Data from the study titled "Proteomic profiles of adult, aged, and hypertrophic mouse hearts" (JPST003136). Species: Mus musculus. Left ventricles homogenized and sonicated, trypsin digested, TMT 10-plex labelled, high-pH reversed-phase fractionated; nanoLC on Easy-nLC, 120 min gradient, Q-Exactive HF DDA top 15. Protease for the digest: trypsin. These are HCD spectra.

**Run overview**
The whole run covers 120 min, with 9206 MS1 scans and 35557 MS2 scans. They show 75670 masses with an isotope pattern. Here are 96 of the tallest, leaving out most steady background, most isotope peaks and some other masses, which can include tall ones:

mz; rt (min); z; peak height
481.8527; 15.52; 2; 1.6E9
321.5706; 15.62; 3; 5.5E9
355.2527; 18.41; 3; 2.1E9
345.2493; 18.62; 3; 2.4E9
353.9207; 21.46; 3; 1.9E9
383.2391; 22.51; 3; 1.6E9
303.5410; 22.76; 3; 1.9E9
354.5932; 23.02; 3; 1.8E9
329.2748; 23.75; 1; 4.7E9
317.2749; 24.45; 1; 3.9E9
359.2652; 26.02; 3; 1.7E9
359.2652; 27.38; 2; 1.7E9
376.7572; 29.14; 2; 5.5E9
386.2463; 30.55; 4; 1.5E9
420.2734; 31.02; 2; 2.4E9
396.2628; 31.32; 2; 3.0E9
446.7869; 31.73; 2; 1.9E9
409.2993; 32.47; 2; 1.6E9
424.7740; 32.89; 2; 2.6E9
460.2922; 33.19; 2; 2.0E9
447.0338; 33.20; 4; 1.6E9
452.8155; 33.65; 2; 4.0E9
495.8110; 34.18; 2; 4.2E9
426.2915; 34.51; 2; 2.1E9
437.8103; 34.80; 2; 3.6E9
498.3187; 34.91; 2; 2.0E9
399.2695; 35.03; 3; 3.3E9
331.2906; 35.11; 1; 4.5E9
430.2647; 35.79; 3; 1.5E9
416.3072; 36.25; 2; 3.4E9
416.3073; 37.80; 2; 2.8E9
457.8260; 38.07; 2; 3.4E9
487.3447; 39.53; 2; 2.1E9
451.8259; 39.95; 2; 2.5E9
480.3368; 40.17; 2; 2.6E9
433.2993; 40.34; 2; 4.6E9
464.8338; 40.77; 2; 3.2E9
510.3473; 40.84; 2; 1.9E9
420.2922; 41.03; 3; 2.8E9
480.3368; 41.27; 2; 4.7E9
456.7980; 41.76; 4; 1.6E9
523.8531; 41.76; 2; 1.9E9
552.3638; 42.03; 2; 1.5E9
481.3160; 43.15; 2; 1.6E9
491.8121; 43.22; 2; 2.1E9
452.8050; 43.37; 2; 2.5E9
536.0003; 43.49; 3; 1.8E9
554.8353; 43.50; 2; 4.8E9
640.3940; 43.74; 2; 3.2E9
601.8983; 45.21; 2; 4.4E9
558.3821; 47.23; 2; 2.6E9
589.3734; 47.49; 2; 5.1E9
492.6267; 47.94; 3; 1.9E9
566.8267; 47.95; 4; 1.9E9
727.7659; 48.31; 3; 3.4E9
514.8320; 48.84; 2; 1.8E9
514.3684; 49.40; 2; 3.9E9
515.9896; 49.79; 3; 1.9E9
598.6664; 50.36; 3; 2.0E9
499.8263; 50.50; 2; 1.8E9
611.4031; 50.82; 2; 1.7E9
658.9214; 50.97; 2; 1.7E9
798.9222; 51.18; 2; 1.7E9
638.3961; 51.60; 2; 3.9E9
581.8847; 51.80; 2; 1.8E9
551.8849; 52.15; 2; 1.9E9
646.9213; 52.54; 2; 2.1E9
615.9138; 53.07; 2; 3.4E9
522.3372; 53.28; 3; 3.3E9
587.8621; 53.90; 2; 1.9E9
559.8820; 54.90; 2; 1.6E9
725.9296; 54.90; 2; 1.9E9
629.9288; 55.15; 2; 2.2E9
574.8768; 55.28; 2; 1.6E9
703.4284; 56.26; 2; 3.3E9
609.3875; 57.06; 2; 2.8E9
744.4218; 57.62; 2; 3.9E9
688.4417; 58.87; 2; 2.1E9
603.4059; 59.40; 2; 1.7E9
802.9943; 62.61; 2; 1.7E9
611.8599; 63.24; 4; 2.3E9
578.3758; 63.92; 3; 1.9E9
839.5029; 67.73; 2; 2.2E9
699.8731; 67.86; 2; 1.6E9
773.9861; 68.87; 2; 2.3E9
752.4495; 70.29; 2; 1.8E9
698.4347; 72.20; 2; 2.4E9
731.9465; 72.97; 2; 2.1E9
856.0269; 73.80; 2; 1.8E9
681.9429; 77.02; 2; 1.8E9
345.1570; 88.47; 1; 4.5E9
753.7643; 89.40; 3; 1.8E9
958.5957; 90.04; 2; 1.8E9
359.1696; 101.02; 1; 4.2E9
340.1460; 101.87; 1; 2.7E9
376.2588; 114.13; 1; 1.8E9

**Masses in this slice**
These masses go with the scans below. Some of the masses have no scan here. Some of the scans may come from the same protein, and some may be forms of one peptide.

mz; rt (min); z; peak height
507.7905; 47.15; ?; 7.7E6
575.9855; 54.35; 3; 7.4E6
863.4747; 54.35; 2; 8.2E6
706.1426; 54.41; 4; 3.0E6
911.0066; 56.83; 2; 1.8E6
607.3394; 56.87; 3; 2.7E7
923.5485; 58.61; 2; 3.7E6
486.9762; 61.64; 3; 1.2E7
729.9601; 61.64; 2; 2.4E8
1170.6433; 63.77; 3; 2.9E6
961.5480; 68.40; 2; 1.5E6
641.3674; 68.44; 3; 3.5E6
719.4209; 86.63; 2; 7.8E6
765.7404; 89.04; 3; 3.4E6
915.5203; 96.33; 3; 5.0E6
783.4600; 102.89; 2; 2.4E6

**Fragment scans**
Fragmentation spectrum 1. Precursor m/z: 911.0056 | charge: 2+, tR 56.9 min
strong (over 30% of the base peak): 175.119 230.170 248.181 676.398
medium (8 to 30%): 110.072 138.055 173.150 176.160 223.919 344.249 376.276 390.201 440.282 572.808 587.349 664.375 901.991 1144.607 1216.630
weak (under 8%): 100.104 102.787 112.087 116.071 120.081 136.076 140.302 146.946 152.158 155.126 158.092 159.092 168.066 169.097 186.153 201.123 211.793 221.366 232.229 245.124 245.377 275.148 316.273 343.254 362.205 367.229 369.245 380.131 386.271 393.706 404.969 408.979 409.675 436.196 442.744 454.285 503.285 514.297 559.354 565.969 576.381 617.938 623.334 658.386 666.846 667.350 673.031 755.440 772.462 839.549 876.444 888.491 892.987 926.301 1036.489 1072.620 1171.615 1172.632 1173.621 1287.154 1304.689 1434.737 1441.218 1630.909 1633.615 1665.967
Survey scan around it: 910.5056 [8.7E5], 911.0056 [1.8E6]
Top candidate: (+229.16)-RAFPAWADTSILSR via the M+1 peak
Assignment confidence: 99%
Protein: Methylmalonate-semialdehyde/malonate-semialdehyde dehydrogenase [acylating], mitochondrial (Aldh6a1, Q9EQ20)
Ions assigned: immonium R-NH3 at 112.09 | immonium F at 120.08 | y1-NH3 at 158.09 | immonium W at 159.09 | y1 at 175.12 | tag ion at 230.17 | y2-NH3 at 245.12 | b1 at 386.27 | b2-NH3 at 440.28 | b8++ at 572.81 | a3 at 576.38 | b3-NH3 at 587.35 | b9++ at 623.33 | y6-H2O at 658.39 | b10++ at 666.85 | b10++ M+1 at 667.35 | y6 at 676.40 | b5-NH3 at 755.44 | b5 at 772.46 | precursor-NH3++ at 901.99 | b8 at 1144.61 | y11 at 1216.63 | y13 at 1434.74

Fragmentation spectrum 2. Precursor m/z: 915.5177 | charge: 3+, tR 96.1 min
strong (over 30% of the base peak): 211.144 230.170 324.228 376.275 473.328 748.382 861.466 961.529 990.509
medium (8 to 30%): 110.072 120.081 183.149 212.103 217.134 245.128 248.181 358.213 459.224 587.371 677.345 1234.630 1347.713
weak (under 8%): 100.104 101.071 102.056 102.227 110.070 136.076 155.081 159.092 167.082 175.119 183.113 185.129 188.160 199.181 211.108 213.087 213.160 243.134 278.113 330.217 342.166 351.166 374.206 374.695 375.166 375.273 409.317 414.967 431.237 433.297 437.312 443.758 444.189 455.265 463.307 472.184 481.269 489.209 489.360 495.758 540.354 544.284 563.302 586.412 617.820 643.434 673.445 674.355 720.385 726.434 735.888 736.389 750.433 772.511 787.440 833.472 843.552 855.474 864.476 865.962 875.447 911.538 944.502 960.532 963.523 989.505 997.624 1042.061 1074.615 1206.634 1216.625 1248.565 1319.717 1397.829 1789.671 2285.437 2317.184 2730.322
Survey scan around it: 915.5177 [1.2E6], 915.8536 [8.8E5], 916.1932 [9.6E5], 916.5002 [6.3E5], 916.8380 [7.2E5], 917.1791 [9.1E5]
Top candidate: (+229.16)-EGFNALEPFLPILIPNYNPK(+229.16)
Assignment confidence: 99%
Protein: Small ribosomal subunit protein mS29 (Dap3, Q9ER88)
Ions assigned: immonium E at 102.06 | immonium F at 120.08 | immonium Y at 136.08 | internal-LP-CO at 183.15 | internal-AL at 185.13 | internal-LP at 211.14 | internal-PN at 212.10 | internal-PF-CO at 217.13 | tag ion at 230.17 | internal-LE at 243.13 | internal-PF at 245.13 | internal-NY at 278.11 | internal-LPI at 324.23 | internal-PFL at 358.21 | internal-PNY at 375.17 | y1 at 376.28 | internal-LPIL at 437.31 | internal-PFLP at 455.27 | y2 at 473.33 | y6++ at 481.27 | internal-PNYN at 489.21 | b3 at 563.30 | y3 at 587.37 | b4 at 677.35 | a5 at 720.39 | b5 at 748.38 | y4 at 750.43 | a6 at 833.47 | b6 at 861.47 | y5 at 864.48 | y6-NH3 at 944.50 | y6 at 961.53 | b7 at 990.51 | y7 at 1074.62 | a9 at 1206.63 | b9-H2O at 1216.63 | b9 at 1234.63 | a10 at 1319.72 | b10 at 1347.71 | y10 at 1397.83

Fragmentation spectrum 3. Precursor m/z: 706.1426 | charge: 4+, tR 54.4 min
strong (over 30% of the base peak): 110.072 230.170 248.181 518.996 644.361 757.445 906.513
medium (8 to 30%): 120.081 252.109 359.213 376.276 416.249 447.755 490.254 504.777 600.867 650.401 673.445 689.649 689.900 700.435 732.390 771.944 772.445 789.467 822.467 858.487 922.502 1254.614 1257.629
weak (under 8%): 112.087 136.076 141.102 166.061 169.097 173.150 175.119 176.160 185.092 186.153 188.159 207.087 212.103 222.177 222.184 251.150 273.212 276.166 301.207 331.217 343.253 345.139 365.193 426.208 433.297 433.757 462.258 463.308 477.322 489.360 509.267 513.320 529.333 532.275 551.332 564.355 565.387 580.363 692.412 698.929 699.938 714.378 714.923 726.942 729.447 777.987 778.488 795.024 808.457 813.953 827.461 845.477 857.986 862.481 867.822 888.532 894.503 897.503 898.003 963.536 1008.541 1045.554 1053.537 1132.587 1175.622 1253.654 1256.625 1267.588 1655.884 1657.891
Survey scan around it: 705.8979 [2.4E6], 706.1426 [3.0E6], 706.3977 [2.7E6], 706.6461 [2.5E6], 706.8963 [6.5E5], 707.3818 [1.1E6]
Top candidate: (+229.16)-WIDIHNPATNEVVGRVPQSTK(+229.16) via the M+2 peak
Assignment confidence: 99%
Protein: Methylmalonate-semialdehyde/malonate-semialdehyde dehydrogenase [acylating], mitochondrial (Aldh6a1, Q9EQ20)
Ions assigned: immonium H at 110.07 | immonium R-NH3 at 112.09 | internal-PA-CO at 141.10 | internal-PA at 169.10 | internal-NP at 212.10 | tag ion at 230.17 | internal-IH at 251.15 | internal-HN at 252.11 | internal-TNE at 345.14 | internal-IHN at 365.19 | y1 at 376.28 | b1 at 416.25 | b5++ at 447.76 | y2 at 477.32 | b6++ at 504.78 | b2 at 529.33 | y8++ at 551.33 | y3 at 564.36 | y9++ at 600.87 | b3 at 644.36 | y10++ at 650.40 | y4 at 692.41 | y11++ at 714.92 | a4 at 729.45 | b4 at 757.45 | y12++ at 771.94 | y5-NH3 at 772.45 | y5 at 789.47 | y13-NH3++ at 813.95 | y13++ at 822.47 | y14++ at 857.99 | y14++ M+1 at 858.49 | y6 at 888.53 | b5 at 894.50 | y15-H2O++ at 897.50 | y15-NH3++ at 898.00 | y15++ at 906.51 | y16++ at 963.54 | b6 at 1008.54

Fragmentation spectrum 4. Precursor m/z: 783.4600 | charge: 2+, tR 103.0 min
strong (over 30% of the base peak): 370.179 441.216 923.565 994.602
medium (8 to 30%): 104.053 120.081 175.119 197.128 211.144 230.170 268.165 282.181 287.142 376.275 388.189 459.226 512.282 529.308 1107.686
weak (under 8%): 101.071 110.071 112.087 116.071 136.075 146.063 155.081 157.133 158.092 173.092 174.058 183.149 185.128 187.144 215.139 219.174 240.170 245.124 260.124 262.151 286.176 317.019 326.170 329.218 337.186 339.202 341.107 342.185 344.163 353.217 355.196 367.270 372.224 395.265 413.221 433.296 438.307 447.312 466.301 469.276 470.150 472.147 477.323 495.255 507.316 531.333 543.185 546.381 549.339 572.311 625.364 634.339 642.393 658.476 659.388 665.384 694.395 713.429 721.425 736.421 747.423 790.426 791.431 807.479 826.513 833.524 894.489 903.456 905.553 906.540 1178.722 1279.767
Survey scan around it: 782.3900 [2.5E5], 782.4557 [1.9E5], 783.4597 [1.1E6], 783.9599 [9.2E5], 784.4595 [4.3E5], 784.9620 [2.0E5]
Top candidate: (+42.01)-MLTALAPLALPGLSR
Assignment confidence: 99%
Protein: Proline rich basic protein 1 (Prob1, A0A087WR45)
Ions assigned: immonium M at 104.05 | immonium R-NH3 at 112.09 | a1 at 146.06 | internal-PG at 155.08 | internal-AL-CO at 157.13 | y1-NH3 at 158.09 | internal-TA at 173.09 | b1 at 174.06 | y1 at 175.12 | internal-PL-CO at 183.15 | internal-AL at 185.13 | internal-LT-CO at 187.14 | internal-LT-H2O at 197.13 | internal-PL at 211.14 | internal-LT at 215.14 | y2-NH3 at 245.12 | y2 at 262.15 | internal-LPG at 268.17 | internal-LAP at 282.18 | internal-LTA at 286.18 | b2 at 287.14 | internal-ALPG at 339.20 | internal-ALAP at 353.22 | internal-PGLS at 355.20 | b3-H2O at 370.18 | b3 at 388.19 | internal-LAPL at 395.27 | b4-H2O at 441.22 | b4 at 459.23 | y5-NH3 at 512.28 | y5 at 529.31 | internal-PLALPG at 549.34 | b5 at 572.31 | y6-NH3 at 625.36 | y6 at 642.39 | y7 at 713.43 | y8 at 826.51 | y9-H2O at 905.55 | y9-NH3 at 906.54 | y9 at 923.57 | y10 at 994.60 | y11 at 1107.69 | y12 at 1178.72 | y13 at 1279.77

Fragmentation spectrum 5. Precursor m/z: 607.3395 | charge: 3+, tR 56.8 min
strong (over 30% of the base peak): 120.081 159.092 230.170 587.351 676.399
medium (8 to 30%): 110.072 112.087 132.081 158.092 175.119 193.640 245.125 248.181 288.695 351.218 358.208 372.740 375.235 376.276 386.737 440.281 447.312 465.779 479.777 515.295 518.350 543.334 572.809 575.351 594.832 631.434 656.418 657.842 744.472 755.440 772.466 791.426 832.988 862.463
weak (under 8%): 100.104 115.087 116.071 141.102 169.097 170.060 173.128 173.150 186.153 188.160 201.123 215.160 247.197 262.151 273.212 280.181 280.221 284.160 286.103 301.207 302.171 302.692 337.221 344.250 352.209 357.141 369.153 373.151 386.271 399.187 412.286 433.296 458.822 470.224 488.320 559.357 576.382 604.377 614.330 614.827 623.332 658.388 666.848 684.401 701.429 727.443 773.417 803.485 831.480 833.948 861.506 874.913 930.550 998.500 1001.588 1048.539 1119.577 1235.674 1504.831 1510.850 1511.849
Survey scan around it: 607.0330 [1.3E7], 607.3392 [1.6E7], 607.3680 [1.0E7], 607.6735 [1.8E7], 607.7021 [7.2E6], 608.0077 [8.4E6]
Top candidate: (+229.16)-RAFPAWADTSILSR
Assignment confidence: 99%
Protein: Methylmalonate-semialdehyde/malonate-semialdehyde dehydrogenase [acylating], mitochondrial (Aldh6a1, Q9EQ20)
Ions assigned: immonium R-NH3 at 112.09 | immonium F at 120.08 | internal-PA-CO at 141.10 | y1-NH3 at 158.09 | immonium W at 159.09 | internal-PA at 169.10 | internal-SI-CO at 173.13 | y1 at 175.12 | b1++ at 193.64 | internal-SI at 201.12 | tag ion at 230.17 | y2-NH3 at 245.13 | y2 at 262.15 | internal-TSI-H2O at 284.16 | internal-TSI at 302.17 | b3++ at 302.69 | b4++ at 351.22 | y3-NH3 at 358.21 | internal-WAD at 373.15 | y3 at 375.24 | b1 at 386.27 | b5++ at 386.74 | b2-NH3 at 440.28 | b6++ at 479.78 | y4 at 488.32 | b7++ at 515.30 | b8++ at 572.81 | y5 at 575.35 | a3 at 576.38 | b3-NH3 at 587.35 | b3 at 604.38 | b9-H2O++ at 614.33 | b9-H2O++ M+1 at 614.83 | b9++ at 623.33 | b10-H2O++ at 657.84 | y6-H2O at 658.39 | b10++ at 666.85 | y6 at 676.40 | b4-NH3 at 684.40 | b4 at 701.43 | a5 at 744.47 | b5-NH3 at 755.44 | b5 at 772.47 | y7-H2O at 773.42 | y7 at 791.43 | y8 at 862.46 | y9 at 1048.54 | y10 at 1119.58

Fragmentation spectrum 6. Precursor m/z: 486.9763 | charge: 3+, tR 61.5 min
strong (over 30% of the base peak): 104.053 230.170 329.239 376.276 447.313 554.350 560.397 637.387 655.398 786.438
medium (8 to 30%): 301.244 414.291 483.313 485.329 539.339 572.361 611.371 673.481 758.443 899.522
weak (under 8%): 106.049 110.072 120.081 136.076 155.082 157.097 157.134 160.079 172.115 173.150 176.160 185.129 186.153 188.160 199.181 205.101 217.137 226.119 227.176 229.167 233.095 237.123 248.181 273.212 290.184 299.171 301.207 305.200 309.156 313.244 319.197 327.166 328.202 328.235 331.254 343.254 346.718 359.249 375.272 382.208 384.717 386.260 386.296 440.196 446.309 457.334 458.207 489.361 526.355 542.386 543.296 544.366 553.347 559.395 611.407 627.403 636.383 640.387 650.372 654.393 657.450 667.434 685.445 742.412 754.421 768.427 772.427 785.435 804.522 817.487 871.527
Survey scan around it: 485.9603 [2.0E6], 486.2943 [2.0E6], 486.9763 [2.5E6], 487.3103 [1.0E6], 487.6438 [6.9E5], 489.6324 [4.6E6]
Top candidate: (+229.16)-VPGATMLLAK(+229.16)
Assignment confidence: 99%
Protein: Methylmalonate-semialdehyde/malonate-semialdehyde dehydrogenase [acylating], mitochondrial (Aldh6a1, Q9EQ20)
Ions assigned: immonium M at 104.05 | internal-PG at 155.08 | internal-LA-CO at 157.13 | internal-LA at 185.13 | internal-LL-CO at 199.18 | internal-TM-CO at 205.10 | internal-PGA at 226.12 | internal-LL at 227.18 | tag ion at 230.17 | internal-TM at 233.10 | a1 at 301.24 | internal-PGAT at 327.17 | b1 at 329.24 | y1-NH3 at 359.25 | y1 at 376.28 | y2 at 447.31 | internal-PGATM at 458.21 | b3 at 483.31 | a4 at 526.36 | y3-H2O at 542.39 | b4 at 554.35 | y3 at 560.40 | a5 at 627.40 | b5-H2O at 637.39 | b5 at 655.40 | y4 at 673.48 | a6 at 758.44 | b6-H2O at 768.43 | b6 at 786.44 | y5 at 804.52 | a7 at 871.53 | b7 at 899.52

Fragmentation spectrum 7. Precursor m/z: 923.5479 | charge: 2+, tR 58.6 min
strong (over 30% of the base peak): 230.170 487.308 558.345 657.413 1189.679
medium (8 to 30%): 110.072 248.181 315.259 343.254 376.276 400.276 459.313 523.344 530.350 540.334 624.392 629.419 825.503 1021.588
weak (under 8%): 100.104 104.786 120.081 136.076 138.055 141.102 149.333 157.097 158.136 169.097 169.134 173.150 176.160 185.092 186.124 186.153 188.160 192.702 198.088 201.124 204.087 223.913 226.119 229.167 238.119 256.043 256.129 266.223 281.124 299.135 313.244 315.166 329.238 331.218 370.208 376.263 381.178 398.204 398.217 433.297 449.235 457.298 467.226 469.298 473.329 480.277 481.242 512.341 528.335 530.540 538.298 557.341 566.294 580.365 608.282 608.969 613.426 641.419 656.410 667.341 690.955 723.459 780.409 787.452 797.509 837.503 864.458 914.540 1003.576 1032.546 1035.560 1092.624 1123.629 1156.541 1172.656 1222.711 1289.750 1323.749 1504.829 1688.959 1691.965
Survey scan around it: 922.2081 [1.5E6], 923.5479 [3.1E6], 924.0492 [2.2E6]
Top candidate: (+229.16)-LGSAVPAPSNVTFK(+229.16)
Assignment confidence: 99%
Protein: Proline rich basic protein 1 (Prob1, A0A087WR45)
Ions assigned: immonium F at 120.08 | internal-PA-CO at 141.10 | internal-PS-CO at 157.10 | internal-PA at 169.10 | internal-PS at 185.09 | internal-VT at 201.12 | tag ion at 230.17 | internal-APS-H2O at 238.12 | internal-APS at 256.13 | internal-PSN-H2O at 281.12 | internal-PSN at 299.14 | internal-NVT at 315.17 | a1 at 315.26 | b1 at 343.25 | y1 at 376.28 | internal-PSNV at 398.20 | b2 at 400.28 | a3 at 459.31 | internal-PAPSN at 467.23 | b3-H2O at 469.30 | b3 at 487.31 | y2 at 523.34 | a4 at 530.35 | y8-NH3++ at 538.30 | b4-H2O at 540.33 | b4 at 558.35 | internal-PAPSNV at 566.29 | y3 at 624.39 | a5 at 629.42 | b5 at 657.41 | y4 at 723.46 | a7 at 797.51 | b7 at 825.50 | y5 at 837.50 | precursor-H2O++ at 914.54 | y7-H2O at 1003.58 | y7 at 1021.59 | y8 at 1092.62 | b10 at 1123.63 | y9-NH3 at 1172.66 | y9 at 1189.68 | b12 at 1323.75

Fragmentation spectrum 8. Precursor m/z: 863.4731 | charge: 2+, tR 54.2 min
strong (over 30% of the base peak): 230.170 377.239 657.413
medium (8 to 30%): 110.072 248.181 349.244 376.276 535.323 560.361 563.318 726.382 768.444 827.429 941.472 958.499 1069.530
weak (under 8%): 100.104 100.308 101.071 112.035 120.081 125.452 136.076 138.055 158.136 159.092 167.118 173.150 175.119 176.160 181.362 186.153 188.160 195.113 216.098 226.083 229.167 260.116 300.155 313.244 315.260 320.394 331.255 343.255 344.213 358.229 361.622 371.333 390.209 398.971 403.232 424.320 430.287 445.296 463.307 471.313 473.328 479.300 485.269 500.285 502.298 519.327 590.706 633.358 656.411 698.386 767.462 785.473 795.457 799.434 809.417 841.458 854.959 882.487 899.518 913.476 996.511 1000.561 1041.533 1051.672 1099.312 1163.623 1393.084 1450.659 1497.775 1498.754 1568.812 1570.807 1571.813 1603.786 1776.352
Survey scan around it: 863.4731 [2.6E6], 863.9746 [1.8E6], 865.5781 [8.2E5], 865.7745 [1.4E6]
Top candidate: (+229.16)-FWYTNQPPSK(+229.16)
Assignment confidence: 99%
Protein: Transmembrane protein 182 (Tmem182, B2RVY9)
Ions assigned: immonium Q at 101.07 | immonium F at 120.08 | immonium Y at 136.08 | immonium W at 159.09 | internal-PP-CO at 167.12 | internal-PP at 195.11 | internal-TN at 216.10 | tag ion at 230.17 | a1 at 349.24 | y1 at 376.28 | b1 at 377.24 | y2-H2O at 445.30 | y2 at 463.31 | a2 at 535.32 | y3 at 560.36 | b2 at 563.32 | y4 at 657.41 | a3 at 698.39 | b3 at 726.38 | y5-H2O at 767.46 | y5-NH3 at 768.44 | y5 at 785.47 | a4 at 799.43 | b4-H2O at 809.42 | b4 at 827.43 | precursor-NH3++ at 854.96 | y6-NH3 at 882.49 | y6 at 899.52 | a5 at 913.48 | b5 at 941.47 | y7 at 1000.56 | a6 at 1041.53 | b6 at 1069.53 | y8 at 1163.62

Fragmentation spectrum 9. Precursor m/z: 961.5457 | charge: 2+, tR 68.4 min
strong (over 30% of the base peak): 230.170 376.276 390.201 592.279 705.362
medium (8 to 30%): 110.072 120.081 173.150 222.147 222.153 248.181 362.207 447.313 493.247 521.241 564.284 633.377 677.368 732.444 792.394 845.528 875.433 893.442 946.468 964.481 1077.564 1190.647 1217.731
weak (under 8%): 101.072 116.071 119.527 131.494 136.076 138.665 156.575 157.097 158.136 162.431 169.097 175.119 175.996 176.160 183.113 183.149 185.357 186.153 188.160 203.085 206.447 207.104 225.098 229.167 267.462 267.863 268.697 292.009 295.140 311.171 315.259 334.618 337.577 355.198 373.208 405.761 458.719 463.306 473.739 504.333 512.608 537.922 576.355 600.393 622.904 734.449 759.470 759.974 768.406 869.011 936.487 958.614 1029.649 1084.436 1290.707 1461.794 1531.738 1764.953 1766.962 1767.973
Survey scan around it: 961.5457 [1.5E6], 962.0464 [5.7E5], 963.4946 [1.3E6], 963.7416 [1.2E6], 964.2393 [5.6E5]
Top candidate: (+229.16)-C(+57.02)MALSTAILVGEAK(+229.16)
Assignment confidence: 99%
Protein: Methylmalonate-semialdehyde/malonate-semialdehyde dehydrogenase [acylating], mitochondrial (Aldh6a1, Q9EQ20)
Ions assigned: internal-VG at 157.10 | internal-MA at 203.09 | tag ion at 230.17 | a1 at 362.21 | internal-ALST at 373.21 | y1 at 376.28 | b1 at 390.20 | y2 at 447.31 | a2 at 493.25 | b2 at 521.24 | a3 at 564.28 | y3 at 576.36 | b3 at 592.28 | y4 at 633.38 | a4 at 677.37 | b4 at 705.36 | y5 at 732.44 | b5 at 792.39 | y6 at 845.53 | b6-H2O at 875.43 | b6 at 893.44 | a7 at 936.49 | b7-H2O at 946.47 | y7 at 958.61 | b7 at 964.48 | y8 at 1029.65 | b8 at 1077.56 | b9 at 1190.65 | y10 at 1217.73

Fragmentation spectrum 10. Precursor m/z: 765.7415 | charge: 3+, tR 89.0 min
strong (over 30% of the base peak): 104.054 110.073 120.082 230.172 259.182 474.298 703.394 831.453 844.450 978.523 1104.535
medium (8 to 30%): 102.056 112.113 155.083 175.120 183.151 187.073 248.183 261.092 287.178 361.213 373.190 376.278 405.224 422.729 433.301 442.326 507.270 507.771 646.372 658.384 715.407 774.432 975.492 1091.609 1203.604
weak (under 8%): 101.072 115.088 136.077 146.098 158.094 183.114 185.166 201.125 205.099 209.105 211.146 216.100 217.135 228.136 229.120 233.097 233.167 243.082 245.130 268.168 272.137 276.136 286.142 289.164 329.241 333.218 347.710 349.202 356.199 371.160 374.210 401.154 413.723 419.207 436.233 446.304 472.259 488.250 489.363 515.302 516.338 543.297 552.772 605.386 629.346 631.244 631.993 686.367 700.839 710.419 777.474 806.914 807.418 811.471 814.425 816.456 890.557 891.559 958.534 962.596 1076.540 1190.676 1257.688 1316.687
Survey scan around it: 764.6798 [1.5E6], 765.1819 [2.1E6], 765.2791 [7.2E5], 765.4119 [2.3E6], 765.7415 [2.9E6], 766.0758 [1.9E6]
Top candidate: (+229.16)-MLPSGEMEVIFGAGPLFNR via the M+1 peak
Assignment confidence: 90%
Protein: Proline rich basic protein 1 (Prob1, A0A087WR45)
Ions assigned: immonium E at 102.06 | immonium M at 104.05 | immonium F at 120.08 | internal-GP at 155.08 | y1-NH3 at 158.09 | y1 at 175.12 | internal-LP-CO at 183.15 | internal-GE at 187.07 | internal-EV-CO at 201.13 | internal-FG at 205.10 | internal-LP at 211.15 | internal-EV at 229.12 | tag ion at 230.17 | internal-EM-CO at 233.10 | internal-EM-H2O at 243.08 | internal-EM at 261.09 | internal-GPL at 268.17 | y2-NH3 at 272.14 | internal-FGA at 276.14 | y2 at 289.16 | a1 at 333.22 | b1 at 361.21 | internal-PSGE at 371.16 | y3-NH3 at 419.21 | y3 at 436.23 | a2 at 446.30 | internal-PLFN at 472.26 | b2 at 474.30 | y5-NH3 at 629.35 | internal-PSGEME at 631.24 | y5 at 646.37 | b4 at 658.38 | y6-NH3 at 686.37 | y6 at 703.39 | b5 at 715.41 | y7 at 774.43 | y8-NH3 at 814.43 | a6 at 816.46 | y8 at 831.45 | b6 at 844.45 | b7 at 975.49 | y9 at 978.52 | a8 at 1076.54 | y10 at 1091.61 | b8 at 1104.54 | y11 at 1190.68 | b9 at 1203.60 | b10 at 1316.69

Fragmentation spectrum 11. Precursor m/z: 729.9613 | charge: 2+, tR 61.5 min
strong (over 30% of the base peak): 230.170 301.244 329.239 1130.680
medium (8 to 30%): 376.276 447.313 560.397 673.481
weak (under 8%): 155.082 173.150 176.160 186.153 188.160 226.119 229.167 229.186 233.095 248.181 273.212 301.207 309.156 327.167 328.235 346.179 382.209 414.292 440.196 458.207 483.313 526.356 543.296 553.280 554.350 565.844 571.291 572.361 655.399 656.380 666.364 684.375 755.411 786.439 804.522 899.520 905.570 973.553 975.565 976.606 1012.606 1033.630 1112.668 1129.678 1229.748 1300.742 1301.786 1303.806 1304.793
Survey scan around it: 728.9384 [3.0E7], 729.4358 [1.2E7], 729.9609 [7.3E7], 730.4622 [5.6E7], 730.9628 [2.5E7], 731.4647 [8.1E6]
The same neutral mass as scan 6, in a different charge state and at about the same time. The peaks in common include that scan's b5, b6, b7, y1, y2, y3, y4 and y5.
Top candidate: (+229.16)-VPGATMLLAK(+229.16)
Assignment confidence: 99%
Protein: Methylmalonate-semialdehyde/malonate-semialdehyde dehydrogenase [acylating], mitochondrial (Aldh6a1, Q9EQ20)
Ions assigned: internal-PG at 155.08 | internal-PGA at 226.12 | tag ion at 230.17 | internal-TM at 233.10 | a1 at 301.24 | internal-PGAT at 327.17 | b1 at 329.24 | internal-TML at 346.18 | y1 at 376.28 | y2 at 447.31 | internal-PGATM at 458.21 | b3 at 483.31 | a4 at 526.36 | b4 at 554.35 | y3 at 560.40 | y9++ at 565.84 | internal-PGATML at 571.29 | b5 at 655.40 | y4 at 673.48 | b6 at 786.44 | y5 at 804.52 | b7 at 899.52 | y6 at 905.57 | y7 at 976.61 | b8 at 1012.61 | y8 at 1033.63 | y9-H2O at 1112.67 | y9 at 1130.68

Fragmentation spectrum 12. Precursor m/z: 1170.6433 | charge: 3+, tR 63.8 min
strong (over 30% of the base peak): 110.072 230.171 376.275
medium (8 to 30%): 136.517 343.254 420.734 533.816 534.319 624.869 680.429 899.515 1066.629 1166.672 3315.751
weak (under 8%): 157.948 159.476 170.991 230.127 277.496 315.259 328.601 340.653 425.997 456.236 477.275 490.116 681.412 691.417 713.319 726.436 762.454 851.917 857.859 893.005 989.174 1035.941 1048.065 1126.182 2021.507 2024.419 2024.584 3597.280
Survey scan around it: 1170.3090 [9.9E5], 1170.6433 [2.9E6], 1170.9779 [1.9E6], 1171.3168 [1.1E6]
Top candidate: (+229.16)-LLSHC(+57.02)LLVTLASHHPADFTPAVHASLDK(+229.16) via the M+1 peak
Assignment confidence: 90%
Protein: Hemoglobin subunit alpha (Hba, P01942) (or a close relative)
Ions assigned: immonium H at 110.07 | tag ion at 230.17 | a1 at 315.26 | b1 at 343.25 | y1 at 376.28 | b5++ at 420.73 | b6++ at 477.28 | b7++ at 533.82 | b7++ M+1 at 534.32 | b9-H2O++ at 624.87 | b4 at 680.43 | b10-H2O++ at 681.41 | y4 at 691.42 | y5 at 762.45 | y6 at 899.52 | b17++ at 1048.07 | b7 at 1066.63 | y9 at 1166.67

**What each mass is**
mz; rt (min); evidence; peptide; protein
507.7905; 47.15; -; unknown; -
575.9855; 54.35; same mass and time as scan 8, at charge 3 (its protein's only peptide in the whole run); (+229.16)-FWYTNQPPSK(+229.16); Tmem182 (rests on one peptide)
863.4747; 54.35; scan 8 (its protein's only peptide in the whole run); (+229.16)-FWYTNQPPSK(+229.16); Tmem182 (rests on one peptide)
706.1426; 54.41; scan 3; (+229.16)-WIDIHNPATNEVVGRVPQSTK(+229.16) via the M+2 peak; Aldh6a1
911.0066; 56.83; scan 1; (+229.16)-RAFPAWADTSILSR via the M+1 peak; Aldh6a1
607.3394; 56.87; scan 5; (+229.16)-RAFPAWADTSILSR; Aldh6a1
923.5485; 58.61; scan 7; (+229.16)-LGSAVPAPSNVTFK(+229.16); Prob1
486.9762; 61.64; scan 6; (+229.16)-VPGATMLLAK(+229.16); Aldh6a1
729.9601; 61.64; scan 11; (+229.16)-VPGATMLLAK(+229.16); Aldh6a1
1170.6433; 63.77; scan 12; (+229.16)-LLSHC(+57.02)LLVTLASHHPADFTPAVHASLDK(+229.16) via the M+1 peak; Hba (or a close relative)
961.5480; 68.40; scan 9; (+229.16)-C(+57.02)MALSTAILVGEAK(+229.16); Aldh6a1
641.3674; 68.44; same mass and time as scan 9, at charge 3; (+229.16)-C(+57.02)MALSTAILVGEAK(+229.16); Aldh6a1
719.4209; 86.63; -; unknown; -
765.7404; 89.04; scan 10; (+229.16)-MLPSGEMEVIFGAGPLFNR via the M+1 peak; Prob1
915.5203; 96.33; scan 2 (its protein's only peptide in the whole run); (+229.16)-EGFNALEPFLPILIPNYNPK(+229.16); Dap3 (rests on one peptide)
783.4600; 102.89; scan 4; (+42.01)-MLTALAPLALPGLSR; Prob1

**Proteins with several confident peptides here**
- Scans 1, 3, 5, 6, 9 and 11: 4 peptides of Methylmalonate-semialdehyde/malonate-semialdehyde dehydrogenase [acylating], mitochondrial (Aldh6a1, Q9EQ20). These scans cover residues 56-76, 88-101, 214-223 and 317-330 of its 535 residues.
- Scans 4, 7 and 10: 3 peptides of Proline rich basic protein 1 (Prob1, A0A087WR45). These scans cover residues 1-15, 104-122 and 257-270 of its 1010 residues.